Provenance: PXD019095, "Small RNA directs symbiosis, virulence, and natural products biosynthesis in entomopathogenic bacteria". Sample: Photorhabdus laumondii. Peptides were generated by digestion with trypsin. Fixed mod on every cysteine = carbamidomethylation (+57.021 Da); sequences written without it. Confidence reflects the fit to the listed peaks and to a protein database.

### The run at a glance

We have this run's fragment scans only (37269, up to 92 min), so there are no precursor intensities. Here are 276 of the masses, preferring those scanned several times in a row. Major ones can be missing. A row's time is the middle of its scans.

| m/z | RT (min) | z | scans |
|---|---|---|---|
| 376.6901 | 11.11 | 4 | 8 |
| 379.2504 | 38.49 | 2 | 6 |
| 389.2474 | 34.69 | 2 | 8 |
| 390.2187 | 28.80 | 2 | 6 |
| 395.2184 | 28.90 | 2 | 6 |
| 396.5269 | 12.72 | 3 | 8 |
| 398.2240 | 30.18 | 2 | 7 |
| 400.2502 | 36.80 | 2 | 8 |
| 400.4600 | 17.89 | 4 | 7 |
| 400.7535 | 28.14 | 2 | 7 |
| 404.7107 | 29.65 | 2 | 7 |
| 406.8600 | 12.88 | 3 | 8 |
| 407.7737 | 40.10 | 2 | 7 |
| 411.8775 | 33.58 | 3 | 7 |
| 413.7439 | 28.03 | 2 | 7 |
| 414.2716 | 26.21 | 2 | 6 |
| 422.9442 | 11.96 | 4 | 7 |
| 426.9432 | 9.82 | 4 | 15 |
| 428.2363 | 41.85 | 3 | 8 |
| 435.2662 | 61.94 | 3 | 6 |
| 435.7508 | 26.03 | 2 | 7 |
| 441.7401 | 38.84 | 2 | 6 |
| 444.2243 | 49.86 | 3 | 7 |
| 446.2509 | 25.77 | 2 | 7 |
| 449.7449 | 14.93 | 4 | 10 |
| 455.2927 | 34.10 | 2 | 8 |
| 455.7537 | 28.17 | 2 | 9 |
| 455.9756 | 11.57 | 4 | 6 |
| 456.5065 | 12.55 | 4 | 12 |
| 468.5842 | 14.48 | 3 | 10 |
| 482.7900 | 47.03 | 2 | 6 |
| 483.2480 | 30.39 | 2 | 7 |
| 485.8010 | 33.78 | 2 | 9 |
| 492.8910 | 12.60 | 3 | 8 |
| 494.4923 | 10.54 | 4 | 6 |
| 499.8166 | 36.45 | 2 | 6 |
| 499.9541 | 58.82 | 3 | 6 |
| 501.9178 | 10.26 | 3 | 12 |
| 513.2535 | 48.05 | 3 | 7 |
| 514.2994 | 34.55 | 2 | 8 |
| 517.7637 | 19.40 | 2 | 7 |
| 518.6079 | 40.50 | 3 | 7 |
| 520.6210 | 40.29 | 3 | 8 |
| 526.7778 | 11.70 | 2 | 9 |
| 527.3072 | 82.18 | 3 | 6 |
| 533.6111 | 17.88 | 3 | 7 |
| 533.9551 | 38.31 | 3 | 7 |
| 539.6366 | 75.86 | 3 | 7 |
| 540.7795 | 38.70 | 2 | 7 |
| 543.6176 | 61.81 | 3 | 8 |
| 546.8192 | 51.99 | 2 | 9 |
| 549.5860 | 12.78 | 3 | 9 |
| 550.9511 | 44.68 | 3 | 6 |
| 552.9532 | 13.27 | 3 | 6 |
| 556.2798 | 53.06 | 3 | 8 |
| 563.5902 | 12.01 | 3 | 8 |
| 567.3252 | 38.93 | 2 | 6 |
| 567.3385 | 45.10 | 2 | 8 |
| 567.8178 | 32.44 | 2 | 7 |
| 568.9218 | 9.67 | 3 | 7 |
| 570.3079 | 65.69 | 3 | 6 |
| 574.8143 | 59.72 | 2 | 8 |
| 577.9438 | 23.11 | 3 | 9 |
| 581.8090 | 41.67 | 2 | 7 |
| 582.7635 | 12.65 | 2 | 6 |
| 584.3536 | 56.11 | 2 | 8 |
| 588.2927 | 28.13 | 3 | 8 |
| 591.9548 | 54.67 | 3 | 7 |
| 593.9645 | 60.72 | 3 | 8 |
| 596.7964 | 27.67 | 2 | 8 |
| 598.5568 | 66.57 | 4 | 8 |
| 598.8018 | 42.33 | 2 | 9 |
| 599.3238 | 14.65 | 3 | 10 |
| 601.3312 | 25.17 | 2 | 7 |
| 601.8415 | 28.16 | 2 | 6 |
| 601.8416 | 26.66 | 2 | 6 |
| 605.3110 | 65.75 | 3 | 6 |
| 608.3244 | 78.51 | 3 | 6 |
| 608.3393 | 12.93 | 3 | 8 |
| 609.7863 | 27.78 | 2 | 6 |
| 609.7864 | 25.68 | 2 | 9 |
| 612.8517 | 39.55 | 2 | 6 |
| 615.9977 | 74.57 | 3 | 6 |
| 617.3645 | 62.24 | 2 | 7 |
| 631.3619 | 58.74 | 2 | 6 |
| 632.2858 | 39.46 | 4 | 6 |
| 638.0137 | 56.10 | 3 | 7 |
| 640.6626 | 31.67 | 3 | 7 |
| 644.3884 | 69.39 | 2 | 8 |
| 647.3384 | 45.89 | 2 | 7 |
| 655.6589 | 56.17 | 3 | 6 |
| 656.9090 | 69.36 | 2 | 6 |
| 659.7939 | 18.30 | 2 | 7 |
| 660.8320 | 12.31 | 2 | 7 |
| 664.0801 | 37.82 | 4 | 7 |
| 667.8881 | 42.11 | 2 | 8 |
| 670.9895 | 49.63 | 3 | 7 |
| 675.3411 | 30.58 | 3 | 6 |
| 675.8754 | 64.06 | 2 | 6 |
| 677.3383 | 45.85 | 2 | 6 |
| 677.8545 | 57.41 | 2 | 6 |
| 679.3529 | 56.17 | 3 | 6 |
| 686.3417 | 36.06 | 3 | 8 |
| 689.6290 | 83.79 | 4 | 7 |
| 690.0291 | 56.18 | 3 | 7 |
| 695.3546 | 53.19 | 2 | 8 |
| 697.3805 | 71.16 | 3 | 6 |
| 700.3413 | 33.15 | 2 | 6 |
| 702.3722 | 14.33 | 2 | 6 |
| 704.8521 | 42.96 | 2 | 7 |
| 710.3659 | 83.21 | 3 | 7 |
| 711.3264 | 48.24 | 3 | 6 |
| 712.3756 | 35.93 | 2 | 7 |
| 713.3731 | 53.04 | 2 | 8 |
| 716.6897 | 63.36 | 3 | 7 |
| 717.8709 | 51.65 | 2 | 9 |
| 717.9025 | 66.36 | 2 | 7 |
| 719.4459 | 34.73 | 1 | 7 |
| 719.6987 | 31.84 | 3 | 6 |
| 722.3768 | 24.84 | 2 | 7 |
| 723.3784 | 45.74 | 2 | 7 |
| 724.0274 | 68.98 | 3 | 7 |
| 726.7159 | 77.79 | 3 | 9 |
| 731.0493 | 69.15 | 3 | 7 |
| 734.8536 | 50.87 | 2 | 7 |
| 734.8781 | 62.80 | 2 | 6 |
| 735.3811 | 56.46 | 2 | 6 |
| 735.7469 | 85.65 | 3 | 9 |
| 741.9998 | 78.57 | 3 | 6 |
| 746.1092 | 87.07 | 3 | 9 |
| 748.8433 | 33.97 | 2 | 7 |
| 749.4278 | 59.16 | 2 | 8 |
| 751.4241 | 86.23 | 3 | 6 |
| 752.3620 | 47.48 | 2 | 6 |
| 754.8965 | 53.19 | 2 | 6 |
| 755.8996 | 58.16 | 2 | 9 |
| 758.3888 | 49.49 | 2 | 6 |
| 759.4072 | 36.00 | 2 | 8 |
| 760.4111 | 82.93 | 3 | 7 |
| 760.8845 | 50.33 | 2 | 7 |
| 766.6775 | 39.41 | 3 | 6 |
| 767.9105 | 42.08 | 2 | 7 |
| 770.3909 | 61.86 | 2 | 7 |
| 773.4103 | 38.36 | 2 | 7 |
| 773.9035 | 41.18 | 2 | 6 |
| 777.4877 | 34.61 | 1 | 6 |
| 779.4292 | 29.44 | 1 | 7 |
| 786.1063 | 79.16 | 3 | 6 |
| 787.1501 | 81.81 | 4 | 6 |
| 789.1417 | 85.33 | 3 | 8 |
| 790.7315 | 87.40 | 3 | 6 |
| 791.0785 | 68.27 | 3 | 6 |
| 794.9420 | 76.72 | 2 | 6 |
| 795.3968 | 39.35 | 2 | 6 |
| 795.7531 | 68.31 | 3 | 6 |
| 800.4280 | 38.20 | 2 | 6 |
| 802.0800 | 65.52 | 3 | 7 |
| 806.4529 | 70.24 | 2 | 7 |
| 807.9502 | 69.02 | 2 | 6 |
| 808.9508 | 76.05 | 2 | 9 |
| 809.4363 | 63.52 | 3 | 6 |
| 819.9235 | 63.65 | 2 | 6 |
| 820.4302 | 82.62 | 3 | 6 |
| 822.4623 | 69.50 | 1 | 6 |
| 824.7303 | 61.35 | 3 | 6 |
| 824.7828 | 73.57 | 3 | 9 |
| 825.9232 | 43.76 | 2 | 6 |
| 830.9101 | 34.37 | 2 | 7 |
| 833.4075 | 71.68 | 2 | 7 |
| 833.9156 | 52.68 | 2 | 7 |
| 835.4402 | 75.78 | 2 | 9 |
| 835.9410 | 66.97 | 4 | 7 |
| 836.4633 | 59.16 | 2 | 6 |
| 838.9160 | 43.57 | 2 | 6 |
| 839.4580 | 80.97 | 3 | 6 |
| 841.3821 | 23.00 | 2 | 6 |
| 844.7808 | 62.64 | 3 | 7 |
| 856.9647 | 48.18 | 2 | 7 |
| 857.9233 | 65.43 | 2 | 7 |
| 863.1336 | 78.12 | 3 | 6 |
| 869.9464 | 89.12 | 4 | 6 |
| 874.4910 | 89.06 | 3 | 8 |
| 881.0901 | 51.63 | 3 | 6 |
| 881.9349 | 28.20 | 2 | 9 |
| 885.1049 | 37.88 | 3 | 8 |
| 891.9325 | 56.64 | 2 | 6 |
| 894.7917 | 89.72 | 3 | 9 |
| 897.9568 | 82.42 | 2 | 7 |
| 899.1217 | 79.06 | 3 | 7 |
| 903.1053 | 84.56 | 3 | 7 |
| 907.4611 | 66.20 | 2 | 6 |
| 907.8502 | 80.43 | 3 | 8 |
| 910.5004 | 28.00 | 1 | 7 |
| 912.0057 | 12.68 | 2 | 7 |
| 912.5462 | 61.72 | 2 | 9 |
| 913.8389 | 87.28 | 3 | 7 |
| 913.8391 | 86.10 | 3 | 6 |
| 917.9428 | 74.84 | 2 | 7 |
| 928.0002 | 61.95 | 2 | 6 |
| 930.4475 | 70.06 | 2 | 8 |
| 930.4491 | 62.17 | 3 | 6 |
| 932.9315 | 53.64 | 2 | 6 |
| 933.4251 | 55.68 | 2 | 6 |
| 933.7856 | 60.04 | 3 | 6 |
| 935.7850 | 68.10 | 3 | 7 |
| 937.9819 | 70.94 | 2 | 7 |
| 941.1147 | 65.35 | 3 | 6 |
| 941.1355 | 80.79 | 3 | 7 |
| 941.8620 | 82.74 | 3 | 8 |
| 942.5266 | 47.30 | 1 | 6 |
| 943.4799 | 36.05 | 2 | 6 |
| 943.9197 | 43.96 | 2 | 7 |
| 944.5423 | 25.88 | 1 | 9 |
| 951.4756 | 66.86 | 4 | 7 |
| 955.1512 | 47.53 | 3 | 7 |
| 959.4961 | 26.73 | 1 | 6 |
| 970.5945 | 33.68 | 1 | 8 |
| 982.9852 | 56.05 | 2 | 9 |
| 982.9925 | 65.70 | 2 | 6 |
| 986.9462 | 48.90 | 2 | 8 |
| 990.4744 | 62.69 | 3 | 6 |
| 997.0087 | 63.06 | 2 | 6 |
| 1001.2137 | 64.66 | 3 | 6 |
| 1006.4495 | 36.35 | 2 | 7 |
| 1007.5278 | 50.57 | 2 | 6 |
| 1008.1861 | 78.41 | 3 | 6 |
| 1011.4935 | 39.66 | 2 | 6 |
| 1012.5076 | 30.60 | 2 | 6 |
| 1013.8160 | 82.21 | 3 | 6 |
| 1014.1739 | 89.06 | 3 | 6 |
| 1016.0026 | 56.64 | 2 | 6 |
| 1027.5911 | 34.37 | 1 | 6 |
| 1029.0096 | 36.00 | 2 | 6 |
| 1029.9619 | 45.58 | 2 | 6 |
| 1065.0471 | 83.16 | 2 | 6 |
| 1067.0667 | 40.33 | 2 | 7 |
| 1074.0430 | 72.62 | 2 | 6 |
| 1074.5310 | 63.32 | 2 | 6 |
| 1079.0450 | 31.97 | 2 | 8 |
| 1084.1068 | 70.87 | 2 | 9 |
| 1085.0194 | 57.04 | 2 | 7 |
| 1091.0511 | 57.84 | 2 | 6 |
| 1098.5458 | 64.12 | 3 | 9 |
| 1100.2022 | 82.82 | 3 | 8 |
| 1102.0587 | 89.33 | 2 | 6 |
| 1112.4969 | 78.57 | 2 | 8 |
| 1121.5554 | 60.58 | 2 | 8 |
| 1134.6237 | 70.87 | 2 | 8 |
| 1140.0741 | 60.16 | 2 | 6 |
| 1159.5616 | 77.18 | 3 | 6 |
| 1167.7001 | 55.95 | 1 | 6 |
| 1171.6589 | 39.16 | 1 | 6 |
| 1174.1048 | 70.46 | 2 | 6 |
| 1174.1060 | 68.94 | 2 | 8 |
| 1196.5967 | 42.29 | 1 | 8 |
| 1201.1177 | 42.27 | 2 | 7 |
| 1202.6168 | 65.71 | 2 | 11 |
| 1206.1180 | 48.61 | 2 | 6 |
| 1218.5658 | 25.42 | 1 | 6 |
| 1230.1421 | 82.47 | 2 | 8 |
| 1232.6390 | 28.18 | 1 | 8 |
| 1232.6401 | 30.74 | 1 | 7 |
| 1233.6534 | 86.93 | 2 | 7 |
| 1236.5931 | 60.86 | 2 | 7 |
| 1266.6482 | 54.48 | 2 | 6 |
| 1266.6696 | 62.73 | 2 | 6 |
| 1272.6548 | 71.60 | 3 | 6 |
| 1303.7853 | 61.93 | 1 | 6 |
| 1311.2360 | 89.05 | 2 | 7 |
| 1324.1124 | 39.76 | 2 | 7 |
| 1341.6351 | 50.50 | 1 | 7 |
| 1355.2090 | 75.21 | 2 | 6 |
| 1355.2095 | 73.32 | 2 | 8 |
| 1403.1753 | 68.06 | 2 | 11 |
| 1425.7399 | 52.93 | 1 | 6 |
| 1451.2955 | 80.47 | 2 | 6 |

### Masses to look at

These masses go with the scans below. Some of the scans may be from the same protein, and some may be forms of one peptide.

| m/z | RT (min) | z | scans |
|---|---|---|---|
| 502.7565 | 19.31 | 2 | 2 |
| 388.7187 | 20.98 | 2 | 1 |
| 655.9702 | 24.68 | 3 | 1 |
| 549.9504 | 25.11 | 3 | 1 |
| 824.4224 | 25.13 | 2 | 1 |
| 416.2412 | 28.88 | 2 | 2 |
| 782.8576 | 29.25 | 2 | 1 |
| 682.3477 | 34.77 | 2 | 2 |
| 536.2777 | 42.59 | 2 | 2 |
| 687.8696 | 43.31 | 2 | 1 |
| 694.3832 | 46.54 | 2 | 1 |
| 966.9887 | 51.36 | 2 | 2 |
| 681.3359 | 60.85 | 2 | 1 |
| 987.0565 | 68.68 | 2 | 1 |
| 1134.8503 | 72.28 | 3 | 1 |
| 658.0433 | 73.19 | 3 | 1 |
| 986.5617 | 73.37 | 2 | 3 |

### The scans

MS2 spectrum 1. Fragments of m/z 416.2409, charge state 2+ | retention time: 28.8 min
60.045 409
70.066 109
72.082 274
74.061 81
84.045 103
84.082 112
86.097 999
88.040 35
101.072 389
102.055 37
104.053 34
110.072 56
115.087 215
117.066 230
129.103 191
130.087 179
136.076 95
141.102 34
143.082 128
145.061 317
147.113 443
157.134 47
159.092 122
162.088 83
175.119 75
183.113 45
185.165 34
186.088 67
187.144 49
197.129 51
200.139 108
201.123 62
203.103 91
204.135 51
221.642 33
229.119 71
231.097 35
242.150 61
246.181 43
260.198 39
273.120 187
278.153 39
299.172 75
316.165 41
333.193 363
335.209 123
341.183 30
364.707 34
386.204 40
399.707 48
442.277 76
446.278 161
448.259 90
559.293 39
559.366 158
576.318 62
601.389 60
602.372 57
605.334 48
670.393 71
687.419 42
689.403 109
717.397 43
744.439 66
Possible identities:
- SGQILWK (prob. 99%)
Peak labels: 60.045 (a1), 84.045 (imm Q-NH3), 84.082 (imm K-NH3), 86.097 (imm L/I), 101.072 (imm Q), 117.066 (a2), 129.103 (y1-H2O), 130.087 (y1-NH3), 145.061 (b2), 147.113 (y1), 159.092 (imm W), 186.088 (int. GQ), 242.150 (int. QI), 273.120 (b3), 299.172 (int. GQI), 316.165 (y2-NH3), 333.193 (y2), 386.204 (b4), 446.278 (y3), 559.366 (y4), 670.393 (y5-NH3), 687.419 (y5), 744.439 (y6)

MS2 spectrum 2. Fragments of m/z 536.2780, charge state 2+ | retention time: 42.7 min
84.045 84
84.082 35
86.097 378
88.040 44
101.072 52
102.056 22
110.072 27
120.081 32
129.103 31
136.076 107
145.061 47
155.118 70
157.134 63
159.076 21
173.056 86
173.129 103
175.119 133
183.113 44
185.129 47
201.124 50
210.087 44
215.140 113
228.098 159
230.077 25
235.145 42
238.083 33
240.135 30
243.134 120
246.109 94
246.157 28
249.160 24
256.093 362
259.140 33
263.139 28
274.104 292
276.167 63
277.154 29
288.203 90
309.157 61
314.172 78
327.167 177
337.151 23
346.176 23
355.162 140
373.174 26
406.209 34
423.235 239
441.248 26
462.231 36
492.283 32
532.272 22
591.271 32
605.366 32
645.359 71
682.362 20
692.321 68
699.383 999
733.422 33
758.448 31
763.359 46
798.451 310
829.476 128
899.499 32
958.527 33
Possible identities:
- DGTVYLFTR (prob. 99%)
Peak labels: 86.097 (imm L/I), 88.040 (a1), 120.081 (imm F), 136.076 (imm Y), 145.061 (a2), 159.076 (int. GT), 173.056 (b2), 173.129 (int. TV-CO), 175.119 (y1), 183.113 (int. TV-H2O), 201.124 (int. TV), 235.145 (int. VY-CO), 246.109 (a3), 249.160 (int. YL-CO), 256.093 (b3-H2O), 259.140 (y2-NH3), 263.139 (int. VY), 274.104 (b3), 276.167 (y2), 277.154 (int. YL), 355.162 (b4-H2O), 373.174 (b4), 406.209 (y3-NH3), 423.235 (y3), 441.248 (y7-H2O 2+), 682.362 (y5-NH3), 699.383 (y5), 798.451 (y6), 899.499 (y7)
Probable second peptide in the scan: IEAIIEDIR, charge 2, m/z 536.31; its peaks: 243.134 (b2), 288.203 (y2), 314.172 (b3), 532.272 (y4), 645.359 (y5), 758.448 (y6), 829.476 (y7), 958.527 (y8)

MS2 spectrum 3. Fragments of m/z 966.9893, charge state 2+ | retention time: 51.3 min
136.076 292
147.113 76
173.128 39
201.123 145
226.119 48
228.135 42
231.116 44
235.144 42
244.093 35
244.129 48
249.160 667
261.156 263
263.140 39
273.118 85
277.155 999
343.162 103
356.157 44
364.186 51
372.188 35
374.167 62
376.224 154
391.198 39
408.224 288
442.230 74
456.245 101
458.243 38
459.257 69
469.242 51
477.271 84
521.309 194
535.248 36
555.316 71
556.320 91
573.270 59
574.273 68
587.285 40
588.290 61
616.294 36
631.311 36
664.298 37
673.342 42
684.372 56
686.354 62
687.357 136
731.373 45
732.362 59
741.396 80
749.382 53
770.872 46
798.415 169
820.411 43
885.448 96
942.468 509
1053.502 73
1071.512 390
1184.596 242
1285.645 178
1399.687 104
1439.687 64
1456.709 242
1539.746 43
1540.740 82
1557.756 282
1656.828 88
Possible identities:
- LYVTGNTLEGSGGYLFNK (prob. 99%)
Peak labels: 136.076 (imm Y), 147.113 (y1), 173.128 (int. VT-CO), 201.123 (int. VT), 235.144 (int. YV-CO), 244.129 (y2-NH3), 249.160 (a2), 261.156 (y2), 263.140 (int. YV), 273.118 (int. TGN), 277.155 (b2), 364.186 (int. YVT), 372.188 (int. VTGN), 374.167 (int. TGNT), 376.224 (b3), 391.198 (y3-NH3), 408.224 (y3), 459.257 (b4-H2O), 477.271 (b4), 521.309 (y4), 631.311 (b6-NH3), 684.372 (y5), 731.373 (b7-H2O), 732.362 (b7-NH3), 741.396 (y6), 749.382 (b7), 770.872 (y15-NH3 2+), 798.415 (y7), 885.448 (y8), 942.468 (y9), 1053.502 (y10-H2O), 1071.512 (y10), 1184.596 (y11), 1285.645 (y12), 1399.687 (y13), 1439.687 (y14-NH3), 1456.709 (y14), 1539.746 (y15-H2O), 1540.740 (y15-NH3), 1557.756 (y15), 1656.828 (y16)

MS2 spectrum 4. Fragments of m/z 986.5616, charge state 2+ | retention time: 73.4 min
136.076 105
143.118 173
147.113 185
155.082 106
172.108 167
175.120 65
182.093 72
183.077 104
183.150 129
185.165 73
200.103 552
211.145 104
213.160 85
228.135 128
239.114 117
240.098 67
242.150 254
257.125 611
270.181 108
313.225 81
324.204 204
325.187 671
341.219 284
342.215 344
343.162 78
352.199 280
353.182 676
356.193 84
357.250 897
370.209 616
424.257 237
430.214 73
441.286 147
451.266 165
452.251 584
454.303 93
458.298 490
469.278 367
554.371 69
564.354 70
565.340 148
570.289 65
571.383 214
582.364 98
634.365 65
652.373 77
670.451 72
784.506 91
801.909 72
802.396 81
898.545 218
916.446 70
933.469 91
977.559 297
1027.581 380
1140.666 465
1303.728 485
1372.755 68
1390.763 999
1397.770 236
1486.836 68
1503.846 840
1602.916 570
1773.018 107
Possible identities:
- QAGIVLSYLENNVLTPIK (prob. 99%)
Peak labels: 136.076 (imm Y), 147.113 (y1), 172.108 (a2), 182.093 (b2-H2O), 183.077 (b2-NH3), 183.150 (int. PI-CO), 185.165 (int. IV-CO), 200.103 (b2), 211.145 (int. PI), 213.160 (int. IV), 239.114 (b3-H2O), 240.098 (b3-NH3), 242.150 (int. AGI), 257.125 (b3), 270.181 (int. GIV), 341.219 (int. AGIV), 342.215 (a4), 352.199 (b4-H2O), 353.182 (b4-NH3), 357.250 (y3), 370.209 (b4), 441.286 (a5), 451.266 (b5-H2O), 452.251 (b5-NH3), 458.298 (y4), 469.278 (b5), 554.371 (a6), 564.354 (b6-H2O), 565.340 (b6-NH3), 571.383 (y5), 582.364 (b6), 652.373 (y11 2+), 670.451 (y6), 898.545 (y8), 977.559 (precursor-H2O 2+), 1027.581 (y9), 1140.666 (y10), 1303.728 (y11), 1372.755 (y12-H2O), 1390.763 (y12), 1503.846 (y13), 1602.916 (y14), 1773.018 (y16)

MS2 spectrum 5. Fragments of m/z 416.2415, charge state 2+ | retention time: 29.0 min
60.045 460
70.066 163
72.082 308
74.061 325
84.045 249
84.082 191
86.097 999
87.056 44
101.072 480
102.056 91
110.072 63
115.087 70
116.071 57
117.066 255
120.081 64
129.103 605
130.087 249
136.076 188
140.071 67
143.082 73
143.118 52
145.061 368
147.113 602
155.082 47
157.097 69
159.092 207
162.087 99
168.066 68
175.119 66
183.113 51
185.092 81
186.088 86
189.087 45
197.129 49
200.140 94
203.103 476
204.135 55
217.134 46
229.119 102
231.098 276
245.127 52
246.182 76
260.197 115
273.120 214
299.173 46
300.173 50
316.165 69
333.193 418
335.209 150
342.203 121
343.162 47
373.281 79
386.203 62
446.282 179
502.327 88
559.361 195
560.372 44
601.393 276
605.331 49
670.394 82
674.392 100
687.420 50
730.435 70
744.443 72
The same precursor as scan 1 and at about the same time. Shared peaks include scan 1's b3, b4, y1, y2, y3, y4, y5 and y6.
Possible identities:
- SGQILWK (prob. 99%)
Peak labels: 60.045 (a1), 84.045 (imm Q-NH3), 84.082 (imm K-NH3), 86.097 (imm L/I), 101.072 (imm Q), 117.066 (a2), 129.103 (y1-H2O), 130.087 (y1-NH3), 145.061 (b2), 147.113 (y1), 159.092 (imm W), 186.088 (int. GQ), 245.127 (a3), 273.120 (b3), 299.173 (int. GQI), 300.173 (int. LW), 316.165 (y2-NH3), 333.193 (y2), 386.203 (b4), 446.282 (y3), 559.361 (y4), 560.372 (y4 isotope), 670.394 (y5-NH3), 687.420 (y5), 744.443 (y6)

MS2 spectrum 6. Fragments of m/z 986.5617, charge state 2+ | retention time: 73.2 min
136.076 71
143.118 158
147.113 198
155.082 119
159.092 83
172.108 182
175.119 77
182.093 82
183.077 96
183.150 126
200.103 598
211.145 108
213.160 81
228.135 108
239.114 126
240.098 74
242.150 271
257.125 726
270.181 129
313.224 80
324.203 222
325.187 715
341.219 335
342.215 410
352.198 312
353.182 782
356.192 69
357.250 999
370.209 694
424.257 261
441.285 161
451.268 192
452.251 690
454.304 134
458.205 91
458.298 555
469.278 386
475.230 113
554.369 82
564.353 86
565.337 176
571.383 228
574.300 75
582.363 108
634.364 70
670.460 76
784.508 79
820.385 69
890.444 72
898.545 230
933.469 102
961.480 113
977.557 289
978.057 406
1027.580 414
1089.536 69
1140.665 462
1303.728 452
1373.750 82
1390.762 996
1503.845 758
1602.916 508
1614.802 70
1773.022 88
The same precursor as scan 4 and at about the same time. Shared peaks include that scan's y8, y9, y10, y11, y12, y13, y14 and y16.
Possible identities:
- QAGIVLSYLENNVLTPIK (prob. 99%)
Peak labels: 136.076 (imm Y), 147.113 (y1), 172.108 (a2), 182.093 (b2-H2O), 183.077 (b2-NH3), 183.150 (int. PI-CO), 200.103 (b2), 211.145 (int. PI), 213.160 (int. IV), 239.114 (b3-H2O), 240.098 (b3-NH3), 242.150 (int. AGI), 257.125 (b3), 270.181 (int. GIV), 341.219 (int. AGIV), 342.215 (a4), 352.198 (b4-H2O), 353.182 (b4-NH3), 357.250 (y3), 370.209 (b4), 441.285 (a5), 451.268 (b5-H2O), 452.251 (b5-NH3), 458.298 (y4), 469.278 (b5), 554.369 (a6), 564.353 (b6-H2O), 565.337 (b6-NH3), 571.383 (y5), 582.363 (b6), 898.545 (y8), 977.557 (precursor-H2O 2+), 978.057 (precursor-NH3 2+), 1027.580 (y9), 1140.665 (y10), 1303.728 (y11), 1390.762 (y12), 1503.845 (y13), 1602.916 (y14), 1773.022 (y16)

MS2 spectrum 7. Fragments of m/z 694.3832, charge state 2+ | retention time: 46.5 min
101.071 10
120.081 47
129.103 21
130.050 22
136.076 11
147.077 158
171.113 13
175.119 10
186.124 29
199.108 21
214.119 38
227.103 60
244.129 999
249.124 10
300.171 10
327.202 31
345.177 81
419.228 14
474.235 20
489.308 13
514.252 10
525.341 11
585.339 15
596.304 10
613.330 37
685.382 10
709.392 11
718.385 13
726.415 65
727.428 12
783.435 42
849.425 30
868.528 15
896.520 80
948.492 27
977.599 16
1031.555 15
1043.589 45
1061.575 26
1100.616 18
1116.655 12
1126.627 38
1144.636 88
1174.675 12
Possible identities:
- KQEQVIGIFTPQ (prob. 99%)
Peak labels: 101.071 (imm Q), 120.081 (imm F), 130.050 (y1-NH3), 147.077 (y1), 171.113 (int. IG), 199.108 (int. TP), 227.103 (y2-NH3), 244.129 (y2), 249.124 (int. FT), 345.177 (y3), 419.228 (int. GIFT), 474.235 (y4-H2O), 585.339 (a5), 596.304 (b5-NH3), 613.330 (b5), 685.382 (precursor-H2O 2+), 709.392 (b6-NH3), 726.415 (b6), 727.428 (b6 isotope), 783.435 (b7), 868.528 (a8), 896.520 (b8), 1043.589 (b9), 1116.655 (a10), 1126.627 (b10-H2O), 1144.636 (b10)

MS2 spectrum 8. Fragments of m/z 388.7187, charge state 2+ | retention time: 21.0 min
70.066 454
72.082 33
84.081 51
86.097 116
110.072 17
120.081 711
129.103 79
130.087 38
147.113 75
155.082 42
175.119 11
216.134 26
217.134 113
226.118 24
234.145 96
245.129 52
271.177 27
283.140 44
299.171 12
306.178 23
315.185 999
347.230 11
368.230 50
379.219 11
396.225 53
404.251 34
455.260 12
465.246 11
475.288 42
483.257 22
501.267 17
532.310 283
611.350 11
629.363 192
Possible identities:
- FPGAGISK (prob. 99%)
Peak labels: 70.066 (imm P), 84.081 (imm K-NH3), 86.097 (imm L/I), 120.081 (imm F), 129.103 (y1-H2O), 130.087 (y1-NH3), 147.113 (y1), 155.082 (int. PG), 216.134 (y2-H2O), 217.134 (a2), 226.118 (int. PGA), 234.145 (y2), 245.129 (b2), 283.140 (int. PGAG), 299.171 (int. GAGI), 306.178 (y7-H2O 2+), 315.185 (y7 2+), 347.230 (y3), 396.225 (int. PGAGI), 404.251 (y4), 475.288 (y5), 483.257 (int. PGAGIS), 532.310 (y6), 611.350 (y7-H2O), 629.363 (y7)

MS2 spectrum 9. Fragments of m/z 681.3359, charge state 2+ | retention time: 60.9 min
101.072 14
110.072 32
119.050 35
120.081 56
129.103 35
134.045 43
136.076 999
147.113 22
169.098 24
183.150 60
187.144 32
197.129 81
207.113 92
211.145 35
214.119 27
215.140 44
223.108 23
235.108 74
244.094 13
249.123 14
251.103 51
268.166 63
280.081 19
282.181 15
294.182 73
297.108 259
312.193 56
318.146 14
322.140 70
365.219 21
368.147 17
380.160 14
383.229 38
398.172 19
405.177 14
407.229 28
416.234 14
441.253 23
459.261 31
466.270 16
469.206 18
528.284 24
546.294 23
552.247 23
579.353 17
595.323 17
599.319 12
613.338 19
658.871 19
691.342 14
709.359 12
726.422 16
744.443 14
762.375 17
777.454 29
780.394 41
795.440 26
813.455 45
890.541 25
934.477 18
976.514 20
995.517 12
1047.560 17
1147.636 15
Possible identities:
- ITAPITFSYAYD (prob. 99%)
Peak labels: 120.081 (imm F), 134.045 (y1), 136.076 (imm Y), 169.098 (int. AP), 183.150 (int. PI-CO), 187.144 (a2), 197.129 (b2-H2O), 207.113 (int. FS-CO), 211.145 (int. PI), 215.140 (b2), 223.108 (int. SY-CO), 235.108 (int. FS), 249.123 (int. TF), 251.103 (int. SY), 268.166 (b3-H2O), 282.181 (int. API), 294.182 (int. PIT-H2O), 297.108 (y2), 312.193 (int. PIT), 322.140 (int. SYA), 365.219 (b4-H2O), 368.147 (y3), 380.160 (int. FSY-H2O), 383.229 (b4), 398.172 (int. FSY), 459.261 (int. PITF), 469.206 (int. FSYA), 546.294 (int. PITFS), 579.353 (b6-H2O), 709.359 (int. PITFSY), 726.422 (b7-H2O), 813.455 (b8-H2O), 976.514 (b9-H2O), 1047.560 (b10-H2O)

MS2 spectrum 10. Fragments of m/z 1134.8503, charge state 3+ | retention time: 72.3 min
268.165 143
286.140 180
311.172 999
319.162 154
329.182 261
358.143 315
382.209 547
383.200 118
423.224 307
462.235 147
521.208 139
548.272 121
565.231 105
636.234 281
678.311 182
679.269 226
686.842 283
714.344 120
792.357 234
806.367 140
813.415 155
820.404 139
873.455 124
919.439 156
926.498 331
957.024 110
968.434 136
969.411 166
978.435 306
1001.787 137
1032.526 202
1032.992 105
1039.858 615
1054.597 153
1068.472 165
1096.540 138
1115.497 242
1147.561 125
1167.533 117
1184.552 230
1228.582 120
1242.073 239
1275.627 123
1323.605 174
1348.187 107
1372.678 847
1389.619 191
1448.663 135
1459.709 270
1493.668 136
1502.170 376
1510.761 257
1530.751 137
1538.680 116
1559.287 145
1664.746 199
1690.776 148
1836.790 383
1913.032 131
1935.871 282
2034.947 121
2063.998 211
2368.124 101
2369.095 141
Possible identities:
- NLTAPEMYN(deam)GYLVVGDSEGYLHWLNMDDGK (prob. 98%)
Peak labels: 311.172 (b3-H2O), 319.162 (y3), 329.182 (b3), 358.143 (int. PEM), 382.209 (b4-H2O), 521.208 (int. PEMY), 565.231 (y5), 636.234 (int. PEMYN(deam)), 679.269 (y6), 792.357 (y7), 968.434 (y17 2+), 978.435 (y8), 1115.497 (y9), 1184.552 (y21 2+), 1228.582 (y10), 1242.073 (y22 2+), 1323.605 (y23 2+), 1448.663 (y12), 1493.668 (y26-NH3 2+), 1502.170 (y26 2+), 1664.746 (y14), 1836.790 (y16), 1935.871 (y17), 2034.947 (y18), 2368.124 (y21), 2369.095 (y21 isotope)

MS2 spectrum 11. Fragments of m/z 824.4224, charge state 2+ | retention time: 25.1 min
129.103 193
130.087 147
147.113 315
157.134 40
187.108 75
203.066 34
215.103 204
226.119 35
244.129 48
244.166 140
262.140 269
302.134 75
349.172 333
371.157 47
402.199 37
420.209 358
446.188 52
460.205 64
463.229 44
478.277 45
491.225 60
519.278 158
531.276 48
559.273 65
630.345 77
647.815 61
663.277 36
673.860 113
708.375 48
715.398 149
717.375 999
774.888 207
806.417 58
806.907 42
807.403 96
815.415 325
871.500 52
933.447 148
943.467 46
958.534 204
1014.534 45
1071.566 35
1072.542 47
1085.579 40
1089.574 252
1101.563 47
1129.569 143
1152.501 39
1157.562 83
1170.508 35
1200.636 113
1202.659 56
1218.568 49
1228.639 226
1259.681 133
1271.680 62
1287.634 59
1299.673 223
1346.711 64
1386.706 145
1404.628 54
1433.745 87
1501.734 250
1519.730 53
Possible identities:
- VDSSGLMSRPVVASDK (prob. 99%)
Peak labels: 129.103 (y1-H2O), 130.087 (y1-NH3), 147.113 (y1), 187.108 (a2), 203.066 (int. DS), 215.103 (b2), 244.129 (y2-H2O), 262.140 (y2), 302.134 (b3), 349.172 (y3), 371.157 (b4-H2O), 402.199 (y4-H2O), 420.209 (y4), 446.188 (b5), 519.278 (y5), 531.276 (a6), 559.273 (b6), 630.345 (y12 2+), 673.860 (y13 2+), 708.375 (y14-H2O 2+), 715.398 (y7), 717.375 (y14 2+), 774.888 (y15 2+), 815.415 (precursor-H2O 2+), 871.500 (y8), 933.447 (b9), 958.534 (y9), 1071.566 (y10-H2O), 1072.542 (y10-NH3), 1089.574 (y10), 1101.563 (a11), 1129.569 (b11), 1200.636 (a12), 1202.659 (y11), 1228.639 (b12), 1259.681 (y12), 1271.680 (a13), 1299.673 (b13), 1346.711 (y13), 1386.706 (b14), 1433.745 (y14), 1501.734 (b15)

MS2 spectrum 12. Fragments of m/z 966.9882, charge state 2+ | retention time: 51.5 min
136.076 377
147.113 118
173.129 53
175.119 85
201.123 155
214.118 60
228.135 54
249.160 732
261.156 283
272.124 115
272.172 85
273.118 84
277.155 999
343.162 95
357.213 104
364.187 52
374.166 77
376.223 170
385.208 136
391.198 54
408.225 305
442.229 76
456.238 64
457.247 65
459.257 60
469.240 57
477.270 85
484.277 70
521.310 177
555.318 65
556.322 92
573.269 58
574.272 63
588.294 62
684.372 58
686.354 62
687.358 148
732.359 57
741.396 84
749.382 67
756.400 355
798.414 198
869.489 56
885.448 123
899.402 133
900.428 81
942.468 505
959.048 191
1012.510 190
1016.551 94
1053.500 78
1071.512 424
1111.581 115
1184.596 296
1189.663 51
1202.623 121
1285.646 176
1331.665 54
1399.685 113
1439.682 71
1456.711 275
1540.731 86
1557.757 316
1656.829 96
Same precursor as scan 3 and at about the same time. The peaks in common include that scan's y9, y10, y11, y12, y13, y14, y15 and y16.
Possible identities:
- LYVTGNTLEGSGGYLFNK (prob. 99%)
Peak labels: 136.076 (imm Y), 147.113 (y1), 173.129 (int. VT-CO), 201.123 (int. VT), 249.160 (a2), 261.156 (y2), 273.118 (int. TGN), 277.155 (b2), 364.187 (int. YVT), 374.166 (int. TGNT), 376.223 (b3), 391.198 (y3-NH3), 408.225 (y3), 459.257 (b4-H2O), 477.270 (b4), 521.310 (y4), 684.372 (y5), 732.359 (b7-NH3), 741.396 (y6), 749.382 (b7), 798.414 (y7), 885.448 (y8), 942.468 (y9), 1053.500 (y10-H2O), 1071.512 (y10), 1184.596 (y11), 1285.646 (y12), 1399.685 (y13), 1439.682 (y14-NH3), 1456.711 (y14), 1540.731 (y15-NH3), 1557.757 (y15), 1656.829 (y16)

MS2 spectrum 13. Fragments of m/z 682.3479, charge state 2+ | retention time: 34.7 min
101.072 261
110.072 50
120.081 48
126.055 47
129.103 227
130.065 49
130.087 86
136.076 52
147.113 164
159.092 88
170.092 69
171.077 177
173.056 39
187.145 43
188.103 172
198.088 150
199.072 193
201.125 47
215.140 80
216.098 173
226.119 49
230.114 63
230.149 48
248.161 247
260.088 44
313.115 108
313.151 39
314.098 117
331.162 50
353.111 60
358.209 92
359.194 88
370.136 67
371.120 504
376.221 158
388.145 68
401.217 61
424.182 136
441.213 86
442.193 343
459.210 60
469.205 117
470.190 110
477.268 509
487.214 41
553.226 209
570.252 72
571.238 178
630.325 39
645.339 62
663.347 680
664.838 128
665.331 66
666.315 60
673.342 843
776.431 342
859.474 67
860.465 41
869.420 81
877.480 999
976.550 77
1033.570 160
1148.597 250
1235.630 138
Possible identities:
- QSDGVTLWTQTK (prob. 99%)
Peak labels: 101.072 (a1), 129.103 (y1-H2O), 130.087 (y1-NH3), 147.113 (y1), 159.092 (imm W), 173.056 (int. DG), 187.145 (int. TL-CO), 188.103 (a2), 198.088 (b2-H2O), 199.072 (b2-NH3), 201.125 (int. VT), 215.140 (int. TL), 216.098 (b2), 230.114 (int. TQ), 230.149 (y2-H2O), 248.161 (y2), 260.088 (int. SDG), 313.115 (b3-H2O), 313.151 (int. TQT-H2O), 314.098 (b3-NH3), 331.162 (int. TQT), 358.209 (y3-H2O), 359.194 (y3-NH3), 370.136 (b4-H2O), 371.120 (b4-NH3), 376.221 (y3), 388.145 (b4), 401.217 (int. TLW), 469.205 (b5-H2O), 470.190 (b5-NH3), 477.268 (y4), 487.214 (b5), 570.252 (b6-H2O), 571.238 (b6-NH3), 645.339 (y5-H2O), 663.347 (y5), 673.342 (precursor-H2O 2+), 776.431 (y6), 859.474 (y7-H2O), 860.465 (y7-H2O isotope), 869.420 (b8-H2O), 877.480 (y7), 976.550 (y8), 1033.570 (y9), 1148.597 (y10), 1235.630 (y11)

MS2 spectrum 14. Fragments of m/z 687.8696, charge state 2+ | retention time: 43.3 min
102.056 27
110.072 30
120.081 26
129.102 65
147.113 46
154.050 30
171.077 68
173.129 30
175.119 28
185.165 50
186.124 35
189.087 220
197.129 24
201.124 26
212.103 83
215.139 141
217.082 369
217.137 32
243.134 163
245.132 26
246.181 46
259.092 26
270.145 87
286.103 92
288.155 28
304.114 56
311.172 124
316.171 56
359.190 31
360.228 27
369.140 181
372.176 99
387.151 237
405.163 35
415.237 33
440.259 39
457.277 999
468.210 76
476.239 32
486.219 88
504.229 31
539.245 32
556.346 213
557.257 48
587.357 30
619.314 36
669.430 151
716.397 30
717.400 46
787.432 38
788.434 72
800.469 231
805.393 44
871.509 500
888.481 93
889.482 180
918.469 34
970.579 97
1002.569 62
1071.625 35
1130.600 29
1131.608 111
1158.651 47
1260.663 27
Possible identities:
- SESTVAMIVPNVK (prob. 99%)
Peak labels: 102.056 (imm E), 129.102 (y1-H2O), 147.113 (y1), 173.129 (int. TV-CO), 189.087 (a2), 197.129 (int. VP), 201.124 (int. TV), 212.103 (int. PN), 217.082 (b2), 217.137 (int. MI-CO), 245.132 (int. MI), 246.181 (y2), 270.145 (int. STV-H2O), 286.103 (b3-H2O), 288.155 (int. STV), 304.114 (b3), 311.172 (int. VPN), 316.171 (int. AMI), 359.190 (int. STVA), 360.228 (y3), 387.151 (b4-H2O), 405.163 (b4), 415.237 (int. VAMI), 457.277 (y4), 476.239 (a5), 486.219 (b5-H2O), 504.229 (b5), 556.346 (y5), 557.257 (b6-H2O), 669.430 (y6), 800.469 (y7), 871.509 (y8), 918.469 (b9), 970.579 (y9), 1071.625 (y10), 1158.651 (y11)
Probable second peptide in the scan: IEEITAEIEVAR, charge 2, m/z 686.87; its peaks: 175.119 (y1), 243.134 (b2), 372.176 (b3), 587.357 (y5), 716.397 (y6), 787.432 (y7), 888.481 (y8), 1130.600 (y10)

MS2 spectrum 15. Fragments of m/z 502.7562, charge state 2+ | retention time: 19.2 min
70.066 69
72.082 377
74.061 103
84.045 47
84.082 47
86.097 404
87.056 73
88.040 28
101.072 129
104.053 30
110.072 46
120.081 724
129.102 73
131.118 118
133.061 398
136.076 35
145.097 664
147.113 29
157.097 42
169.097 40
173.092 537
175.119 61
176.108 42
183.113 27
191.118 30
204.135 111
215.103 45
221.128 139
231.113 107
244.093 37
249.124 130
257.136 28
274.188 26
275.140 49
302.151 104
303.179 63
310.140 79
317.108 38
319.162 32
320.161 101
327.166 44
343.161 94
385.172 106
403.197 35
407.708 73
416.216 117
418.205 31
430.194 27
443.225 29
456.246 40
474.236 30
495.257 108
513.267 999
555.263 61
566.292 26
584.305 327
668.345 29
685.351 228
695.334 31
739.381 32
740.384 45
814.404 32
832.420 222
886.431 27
Possible identities:
- TAFTAPPDGK (prob. 99%)
Peak labels: 70.066 (imm P), 74.061 (a1), 84.082 (imm K-NH3), 88.040 (imm D), 120.081 (imm F), 129.102 (y1-H2O), 145.097 (a2), 147.113 (y1), 169.097 (int. AP), 173.092 (b2), 204.135 (y2), 221.128 (int. FT-CO), 231.113 (int. FT-H2O), 249.124 (int. FT), 257.136 (y5 2+), 302.151 (b3-H2O), 310.140 (int. PPD), 319.162 (y3), 320.161 (b3), 403.197 (b4-H2O), 407.708 (y8-H2O 2+), 416.216 (y4), 443.225 (y9-H2O 2+), 474.236 (b5-H2O), 495.257 (y5-H2O), 513.267 (y5), 566.292 (y6-H2O), 584.305 (y6), 668.345 (b7-H2O), 685.351 (y7), 814.404 (y8-H2O), 832.420 (y8), 886.431 (y9-NH3)
Probable second peptide in the scan: LCGSSMQALHDGAR, charge 3, m/z 501.57; its peaks: 175.119 (y1), 303.179 (y3), 418.205 (y4), 555.263 (y5), 739.381 (y7)

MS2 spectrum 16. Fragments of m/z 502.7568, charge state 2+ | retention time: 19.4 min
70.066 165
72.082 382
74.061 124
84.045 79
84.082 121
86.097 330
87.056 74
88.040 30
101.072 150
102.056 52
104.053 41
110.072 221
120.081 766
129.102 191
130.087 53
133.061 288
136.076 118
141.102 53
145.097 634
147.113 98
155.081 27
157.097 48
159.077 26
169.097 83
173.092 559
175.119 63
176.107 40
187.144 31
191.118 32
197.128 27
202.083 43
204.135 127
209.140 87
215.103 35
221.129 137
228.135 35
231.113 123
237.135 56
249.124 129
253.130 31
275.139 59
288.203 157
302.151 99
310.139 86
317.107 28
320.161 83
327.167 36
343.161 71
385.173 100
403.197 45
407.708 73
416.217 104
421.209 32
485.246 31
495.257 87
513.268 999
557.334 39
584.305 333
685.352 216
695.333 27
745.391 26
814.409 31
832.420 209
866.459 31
The same precursor as scan 15 and at about the same time. The peaks in common include scan 15's b3, y1, y2, y4, y5, y6, y7 and y8.
Possible identities:
- TAFTAPPDGK (prob. 99%)
Peak labels: 70.066 (imm P), 74.061 (a1), 84.082 (imm K-NH3), 88.040 (imm D), 120.081 (imm F), 129.102 (y1-H2O), 130.087 (y1-NH3), 141.102 (int. AP-CO), 145.097 (a2), 147.113 (y1), 155.081 (b2-H2O), 169.097 (int. AP), 173.092 (b2), 204.135 (y2), 221.129 (int. FT-CO), 231.113 (int. FT-H2O), 249.124 (int. FT), 302.151 (b3-H2O), 310.139 (int. PPD), 320.161 (b3), 403.197 (b4-H2O), 407.708 (y8-H2O 2+), 416.217 (y4), 421.209 (b4), 495.257 (y5-H2O), 513.268 (y5), 584.305 (y6), 685.352 (y7), 814.409 (y8-H2O), 832.420 (y8)

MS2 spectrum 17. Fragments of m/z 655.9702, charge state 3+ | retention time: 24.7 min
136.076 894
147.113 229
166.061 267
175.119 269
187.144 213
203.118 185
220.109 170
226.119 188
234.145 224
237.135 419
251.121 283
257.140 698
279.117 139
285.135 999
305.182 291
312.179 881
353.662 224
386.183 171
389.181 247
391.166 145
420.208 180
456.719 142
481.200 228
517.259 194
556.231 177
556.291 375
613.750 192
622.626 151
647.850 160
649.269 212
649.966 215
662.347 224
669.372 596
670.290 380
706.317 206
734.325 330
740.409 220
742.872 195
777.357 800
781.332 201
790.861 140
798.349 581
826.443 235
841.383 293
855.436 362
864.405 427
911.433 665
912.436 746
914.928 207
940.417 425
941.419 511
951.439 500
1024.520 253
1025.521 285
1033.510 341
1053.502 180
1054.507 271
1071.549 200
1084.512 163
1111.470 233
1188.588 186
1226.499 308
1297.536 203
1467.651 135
Possible identities:
- HFTIGLADCSSDNKDASK (prob. 99%)
Peak labels: 147.113 (y1), 234.145 (y2), 257.140 (a2), 285.135 (b2), 305.182 (y3), 386.183 (b3), 420.208 (y4), 556.231 (y10 2+), 556.291 (b5), 613.750 (y11 2+), 649.269 (y12 2+), 649.966 (precursor-H2O 3+), 662.347 (y6), 669.372 (b6), 734.325 (y14 2+), 740.409 (b7), 790.861 (y15 2+), 841.383 (y16 2+), 855.436 (b8), 864.405 (y8), 914.928 (y17 2+), 951.439 (y9), 1111.470 (y10), 1226.499 (y11), 1297.536 (y12), 1467.651 (y14)
Probable second peptide in the scan: VHDEPQAYILQNEDHR, charge 3, m/z 655.32; its peaks: 175.119 (y1), 237.135 (b2), 312.179 (y2), 481.200 (b4), 670.290 (y5), 706.317 (b6), 777.357 (b7), 798.349 (y6), 911.433 (y7), 940.417 (b8), 1024.520 (y8), 1053.502 (b9)

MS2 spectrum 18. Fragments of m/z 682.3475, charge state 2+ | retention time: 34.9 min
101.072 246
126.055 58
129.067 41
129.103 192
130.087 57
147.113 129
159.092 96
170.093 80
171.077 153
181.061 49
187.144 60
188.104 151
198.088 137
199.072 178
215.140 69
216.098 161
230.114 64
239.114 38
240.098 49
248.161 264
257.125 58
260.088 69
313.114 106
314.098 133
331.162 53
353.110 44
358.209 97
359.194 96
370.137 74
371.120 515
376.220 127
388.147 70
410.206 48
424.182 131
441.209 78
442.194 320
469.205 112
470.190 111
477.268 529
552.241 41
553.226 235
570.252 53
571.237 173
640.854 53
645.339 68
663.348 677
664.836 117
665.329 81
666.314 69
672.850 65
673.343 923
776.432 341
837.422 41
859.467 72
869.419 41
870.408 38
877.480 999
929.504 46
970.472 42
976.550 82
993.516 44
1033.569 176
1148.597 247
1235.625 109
Same precursor as scan 13 and at about the same time. The peaks in common include that scan's y4, y5, y6, y7, y8, y9, y10 and y11.
Possible identities:
- QSDGVTLWTQTK (prob. 99%)
Peak labels: 101.072 (a1), 129.103 (y1-H2O), 130.087 (y1-NH3), 147.113 (y1), 159.092 (imm W), 187.144 (int. TL-CO), 188.104 (a2), 198.088 (b2-H2O), 199.072 (b2-NH3), 215.140 (int. TL), 216.098 (b2), 230.114 (int. TQ), 248.161 (y2), 260.088 (int. SDG), 313.114 (b3-H2O), 314.098 (b3-NH3), 331.162 (int. TQT), 358.209 (y3-H2O), 359.194 (y3-NH3), 370.137 (b4-H2O), 371.120 (b4-NH3), 376.220 (y3), 388.147 (b4), 469.205 (b5-H2O), 470.190 (b5-NH3), 477.268 (y4), 570.252 (b6-H2O), 571.237 (b6-NH3), 645.339 (y5-H2O), 663.348 (y5), 673.343 (precursor-H2O 2+), 776.432 (y6), 859.467 (y7-H2O), 869.419 (b8-H2O), 870.408 (b8-NH3), 877.480 (y7), 970.472 (b9-H2O), 976.550 (y8), 1033.569 (y9), 1148.597 (y10), 1235.625 (y11)

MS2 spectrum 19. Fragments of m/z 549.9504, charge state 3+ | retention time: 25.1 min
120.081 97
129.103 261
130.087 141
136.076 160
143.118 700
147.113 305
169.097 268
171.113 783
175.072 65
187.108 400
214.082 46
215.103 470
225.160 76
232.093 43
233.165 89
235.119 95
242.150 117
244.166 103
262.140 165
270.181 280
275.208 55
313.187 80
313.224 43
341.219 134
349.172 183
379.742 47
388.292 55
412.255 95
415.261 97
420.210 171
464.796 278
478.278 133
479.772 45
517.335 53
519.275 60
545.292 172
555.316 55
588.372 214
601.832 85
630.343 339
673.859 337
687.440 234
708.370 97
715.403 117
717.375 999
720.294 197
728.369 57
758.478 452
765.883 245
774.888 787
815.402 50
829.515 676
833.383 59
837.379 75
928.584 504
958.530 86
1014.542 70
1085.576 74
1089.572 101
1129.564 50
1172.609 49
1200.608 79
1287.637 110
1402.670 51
Same neutral mass as scan 11, in a different charge state and at about the same time. The peaks in common include scan 11's y5, y7, y9, y10, y12 2+, y13 2+, y14 2+ and y15 2+.
Possible identities:
- VDSSGLMSRPVVASDK (prob. 99%)
Peak labels: 129.103 (y1-H2O), 130.087 (y1-NH3), 147.113 (y1), 175.072 (int. SS), 187.108 (a2), 214.082 (int. SSG-H2O), 215.103 (b2), 232.093 (int. SSG), 262.140 (y2), 349.172 (y3), 420.210 (y4), 479.772 (y9 2+), 519.275 (y5), 545.292 (y10 2+), 601.832 (y11 2+), 630.343 (y12 2+), 673.859 (y13 2+), 708.370 (y14-H2O 2+), 715.403 (y7), 717.375 (y14 2+), 765.883 (y15-H2O 2+), 774.888 (y15 2+), 958.530 (y9), 1089.572 (y10), 1129.564 (b11)
Probable second peptide in the scan: AVVAAVAELKK, charge 2, m/z 549.85; its peaks: 171.113 (b2), 270.181 (b3), 275.208 (y2), 341.219 (b4), 388.292 (y3), 412.255 (b5), 517.335 (y4), 588.372 (y5), 687.440 (y6), 758.478 (y7), 829.515 (y8), 928.584 (y9)

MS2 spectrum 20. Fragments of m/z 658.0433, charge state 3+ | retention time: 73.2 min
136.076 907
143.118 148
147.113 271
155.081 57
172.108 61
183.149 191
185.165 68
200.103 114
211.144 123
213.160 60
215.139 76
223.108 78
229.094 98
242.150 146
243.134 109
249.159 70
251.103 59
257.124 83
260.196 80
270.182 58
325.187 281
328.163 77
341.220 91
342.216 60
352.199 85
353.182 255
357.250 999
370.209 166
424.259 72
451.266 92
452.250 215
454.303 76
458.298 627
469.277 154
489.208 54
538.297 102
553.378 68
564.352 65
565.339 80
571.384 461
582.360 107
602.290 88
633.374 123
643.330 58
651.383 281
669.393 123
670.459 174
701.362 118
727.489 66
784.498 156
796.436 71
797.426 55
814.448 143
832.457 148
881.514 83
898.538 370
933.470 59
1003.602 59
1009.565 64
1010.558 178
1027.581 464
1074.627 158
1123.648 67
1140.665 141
The same neutral mass as scan 4, at another charge and at about the same time. Recurring here: scan 4's b6, y1, y3, y4, y5, y8, y9 and y10.
Possible identities:
- QAGIVLSYLENNVLTPIK (prob. 99%)
Peak labels: 136.076 (imm Y), 147.113 (y1), 172.108 (a2), 183.149 (int. PI-CO), 185.165 (int. IV-CO), 200.103 (b2), 211.144 (int. PI), 213.160 (int. IV), 215.139 (int. LT), 223.108 (int. SY-CO), 229.094 (int. NN), 242.150 (int. AGI), 243.134 (int. LE), 251.103 (int. SY), 257.124 (b3), 260.196 (y2), 270.182 (int. GIV), 328.163 (int. NNV), 341.220 (int. AGIV), 342.216 (a4), 352.199 (b4-H2O), 353.182 (b4-NH3), 357.250 (y3), 370.209 (b4), 451.266 (b5-H2O), 452.250 (b5-NH3), 458.298 (y4), 469.277 (b5), 564.352 (b6-H2O), 565.339 (b6-NH3), 571.384 (y5), 582.360 (b6), 651.383 (b7-H2O), 669.393 (b7), 784.498 (y7), 814.448 (b8-H2O), 832.457 (b8), 881.514 (y8-NH3), 898.538 (y8), 1009.565 (y9-H2O), 1010.558 (y9-NH3), 1027.581 (y9), 1123.648 (y10-NH3), 1140.665 (y10)

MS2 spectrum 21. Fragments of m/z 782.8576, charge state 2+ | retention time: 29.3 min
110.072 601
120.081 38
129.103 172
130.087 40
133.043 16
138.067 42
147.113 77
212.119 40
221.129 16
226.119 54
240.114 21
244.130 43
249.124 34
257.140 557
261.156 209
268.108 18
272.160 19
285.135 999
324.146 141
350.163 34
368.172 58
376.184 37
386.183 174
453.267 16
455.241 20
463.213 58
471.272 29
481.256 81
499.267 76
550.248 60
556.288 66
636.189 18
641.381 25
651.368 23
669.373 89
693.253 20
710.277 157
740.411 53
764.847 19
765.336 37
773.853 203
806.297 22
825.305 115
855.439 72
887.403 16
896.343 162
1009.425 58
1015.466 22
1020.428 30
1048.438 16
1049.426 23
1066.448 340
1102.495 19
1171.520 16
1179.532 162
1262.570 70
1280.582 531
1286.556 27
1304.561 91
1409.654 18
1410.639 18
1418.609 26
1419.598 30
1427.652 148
Relative to scan 17, the neutral mass is about 401.19 Da lighter. Shared peaks include scan 17's b2, b3, b5, b6, b7, b8 and y1. Shifted by that mass: that scan's y6 to 261.156 (y2 here), y8 to 463.213 (y4 here), y9 to 550.248 (y5 here), y10 to 710.277 (y6 here), y11 to 825.305 (y7 here).
Possible identities:
- HFTIGLADCSSDNK (prob. 99%)
Peak labels: 110.072 (imm H), 120.081 (imm F), 129.103 (y1-H2O), 130.087 (y1-NH3), 133.043 (imm C(cam)), 147.113 (y1), 221.129 (int. FT-CO), 244.130 (y2-NH3), 249.124 (int. FT), 257.140 (a2), 261.156 (y2), 272.160 (int. TIG), 285.135 (b2), 368.172 (b3-H2O), 376.184 (y3), 386.183 (b3), 463.213 (y4), 471.272 (a4), 481.256 (b4-H2O), 499.267 (b4), 550.248 (y5), 556.288 (b5), 641.381 (a6), 651.368 (b6-H2O), 669.373 (b6), 693.253 (y6-NH3), 710.277 (y6), 740.411 (b7), 773.853 (precursor-H2O 2+), 825.305 (y7), 855.439 (b8), 896.343 (y8), 1009.425 (y9), 1015.466 (b9), 1048.438 (y10-H2O), 1049.426 (y10-NH3), 1066.448 (y10), 1102.495 (b10), 1171.520 (b11-H2O), 1179.532 (y11), 1262.570 (y12-H2O), 1280.582 (y12), 1286.556 (b12-H2O), 1304.561 (b12), 1418.609 (b13), 1419.598 (b13 isotope), 1427.652 (y13)

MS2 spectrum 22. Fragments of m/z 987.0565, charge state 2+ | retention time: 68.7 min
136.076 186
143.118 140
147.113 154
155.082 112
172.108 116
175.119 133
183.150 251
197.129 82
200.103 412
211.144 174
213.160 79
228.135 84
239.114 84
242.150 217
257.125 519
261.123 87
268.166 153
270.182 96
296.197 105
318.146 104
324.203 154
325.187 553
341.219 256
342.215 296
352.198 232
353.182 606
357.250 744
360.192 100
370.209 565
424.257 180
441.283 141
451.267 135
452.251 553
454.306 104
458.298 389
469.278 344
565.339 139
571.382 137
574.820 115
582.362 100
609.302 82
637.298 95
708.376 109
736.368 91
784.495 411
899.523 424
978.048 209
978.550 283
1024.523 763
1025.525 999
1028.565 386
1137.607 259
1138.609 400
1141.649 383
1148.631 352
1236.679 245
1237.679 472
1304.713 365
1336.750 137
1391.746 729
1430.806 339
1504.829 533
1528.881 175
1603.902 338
Compared with scan 6, the neutral mass is about 0.99 Da heavier. Recurring here: that scan's b3, b4, b5, b6, y1, y3, y4 and y5. Moved by the same mass: that scan's y8 to 899.523, y9 to 1028.565, y10 to 1141.649, y11 to 1304.713, y12 to 1391.746.
Possible identities:
- QAGIVLSYLEN(deam)NVLTPIK (prob. 90%)
- QAGIVLSYLENN(deam)VLTPIK (prob. 5%)
Same sequence; the site is what is uncertain.
Peak labels under the best match: 136.076 (imm Y), 147.113 (y1), 172.108 (a2), 183.150 (int. PI-CO), 200.103 (b2), 211.144 (int. PI), 213.160 (int. IV), 239.114 (b3-H2O), 242.150 (int. AGI), 257.125 (b3), 270.182 (int. GIV), 341.219 (int. AGIV), 342.215 (a4), 352.198 (b4-H2O), 353.182 (b4-NH3), 357.250 (y3), 370.209 (b4), 441.283 (a5), 451.267 (b5-H2O), 452.251 (b5-NH3), 458.298 (y4), 469.278 (b5), 565.339 (b6-NH3), 571.382 (y5), 582.362 (b6), 784.495 (y7), 899.523 (y8), 978.048 (precursor-H2O 2+), 978.550 (precursor-H2O 2+ isotope), 1028.565 (y9), 1141.649 (y10), 1304.713 (y11), 1391.746 (y12), 1504.829 (y13), 1603.902 (y14)

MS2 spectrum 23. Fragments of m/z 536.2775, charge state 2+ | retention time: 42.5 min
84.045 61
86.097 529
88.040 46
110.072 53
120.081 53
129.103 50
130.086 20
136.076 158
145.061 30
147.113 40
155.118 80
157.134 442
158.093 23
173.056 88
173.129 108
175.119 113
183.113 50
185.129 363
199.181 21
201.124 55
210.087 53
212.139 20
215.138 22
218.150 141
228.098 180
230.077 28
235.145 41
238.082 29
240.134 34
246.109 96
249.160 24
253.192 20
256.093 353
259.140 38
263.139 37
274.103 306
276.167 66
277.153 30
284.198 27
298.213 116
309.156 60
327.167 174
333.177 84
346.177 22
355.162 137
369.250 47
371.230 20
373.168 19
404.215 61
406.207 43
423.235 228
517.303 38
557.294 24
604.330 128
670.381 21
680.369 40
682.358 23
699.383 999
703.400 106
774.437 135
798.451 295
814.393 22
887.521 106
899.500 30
Same precursor as scan 2 and at about the same time. Shared peaks include scan 2's b3, b4, y1, y2, y3, y5, y6 and y7.
Possible identities:
- DGTVYLFTR (prob. 99%)
Peak labels: 86.097 (imm L/I), 88.040 (a1), 120.081 (imm F), 136.076 (imm Y), 145.061 (a2), 158.093 (y1-NH3), 173.056 (b2), 173.129 (int. TV-CO), 175.119 (y1), 183.113 (int. TV-H2O), 201.124 (int. TV), 235.145 (int. VY-CO), 246.109 (a3), 249.160 (int. YL-CO), 256.093 (b3-H2O), 259.140 (y2-NH3), 263.139 (int. VY), 274.103 (b3), 276.167 (y2), 277.153 (int. YL), 355.162 (b4-H2O), 373.168 (b4), 406.207 (y3-NH3), 423.235 (y3), 682.358 (y5-NH3), 699.383 (y5), 798.451 (y6), 899.500 (y7)

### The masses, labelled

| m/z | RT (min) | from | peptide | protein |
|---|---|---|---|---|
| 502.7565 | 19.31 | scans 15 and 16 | TAFTAPPDGK | Photorhabdus luminescens subsp. laumondii TTO1 complete genome segment 1/17 (Q7N9Q3) |
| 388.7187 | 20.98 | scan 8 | FPGAGISK | Photorhabdus luminescens subsp. laumondii TTO1 complete genome segment 1/17 (Q7N9Q3) |
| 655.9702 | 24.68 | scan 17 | HFTIGLADCSSDNKDASK | Photorhabdus luminescens subsp. laumondii TTO1 complete genome segment 1/17 (Q7N9Q3) |
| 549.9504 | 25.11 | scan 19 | VDSSGLMSRPVVASDK | bamB |
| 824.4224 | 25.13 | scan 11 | VDSSGLMSRPVVASDK | bamB |
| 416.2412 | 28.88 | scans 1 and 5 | SGQILWK | bamB |
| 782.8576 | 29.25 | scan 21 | HFTIGLADCSSDNK | Photorhabdus luminescens subsp. laumondii TTO1 complete genome segment 1/17 (Q7N9Q3) |
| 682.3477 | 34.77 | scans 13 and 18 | QSDGVTLWTQTK | bamB |
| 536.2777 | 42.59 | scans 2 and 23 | DGTVYLFTR | bamB |
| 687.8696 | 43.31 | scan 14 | SESTVAMIVPNVK | Photorhabdus luminescens subsp. laumondii TTO1 complete genome segment 1/17 (Q7N9Q3) |
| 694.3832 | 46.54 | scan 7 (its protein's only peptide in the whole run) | KQEQVIGIFTPQ | YheV family putative metal-binding protein (A0A6L9JJN9) (rests on one peptide) |
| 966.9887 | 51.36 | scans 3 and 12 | LYVTGNTLEGSGGYLFNK | Photorhabdus luminescens subsp. laumondii TTO1 complete genome segment 1/17 (Q7N9Q3) |
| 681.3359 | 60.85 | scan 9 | ITAPITFSYAYD | Photorhabdus luminescens subsp. laumondii TTO1 complete genome segment 1/17 (Q7N9Q3) |
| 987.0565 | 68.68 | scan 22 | QAGIVLSYLEN(deam)NVLTPIK (site uncertain) | Photorhabdus luminescens subsp. laumondii TTO1 complete genome segment 1/17 (Q7N9Q3) |
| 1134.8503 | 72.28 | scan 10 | NLTAPEMYN(deam)GYLVVGDSEGYLHWLNMDDGK | bamB |
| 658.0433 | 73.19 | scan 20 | QAGIVLSYLENNVLTPIK | Photorhabdus luminescens subsp. laumondii TTO1 complete genome segment 1/17 (Q7N9Q3) |
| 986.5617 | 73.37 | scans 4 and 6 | QAGIVLSYLENNVLTPIK | Photorhabdus luminescens subsp. laumondii TTO1 complete genome segment 1/17 (Q7N9Q3) |

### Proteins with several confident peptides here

- Scans 1, 2, 5, 10, 11, 13, 18, 19 and 23: 5 peptides of Outer membrane protein assembly factor BamB (bamB, A0A6L9JJL6). These scans cover residues 272-278, 308-319, 324-353, 360-375 and 382-390 of its 390 residues.
- Scans 3, 4, 6, 8, 9, 12, 14, 15, 16, 17, 20, 21 and 22: 8 peptides of Photorhabdus luminescens subsp. laumondii TTO1 complete genome segment 1/17 (plu0261, Q7N9Q3). These scans cover residues 60-77, 85-102, 105-122, 127-157 and 190-201 of its 201 residues.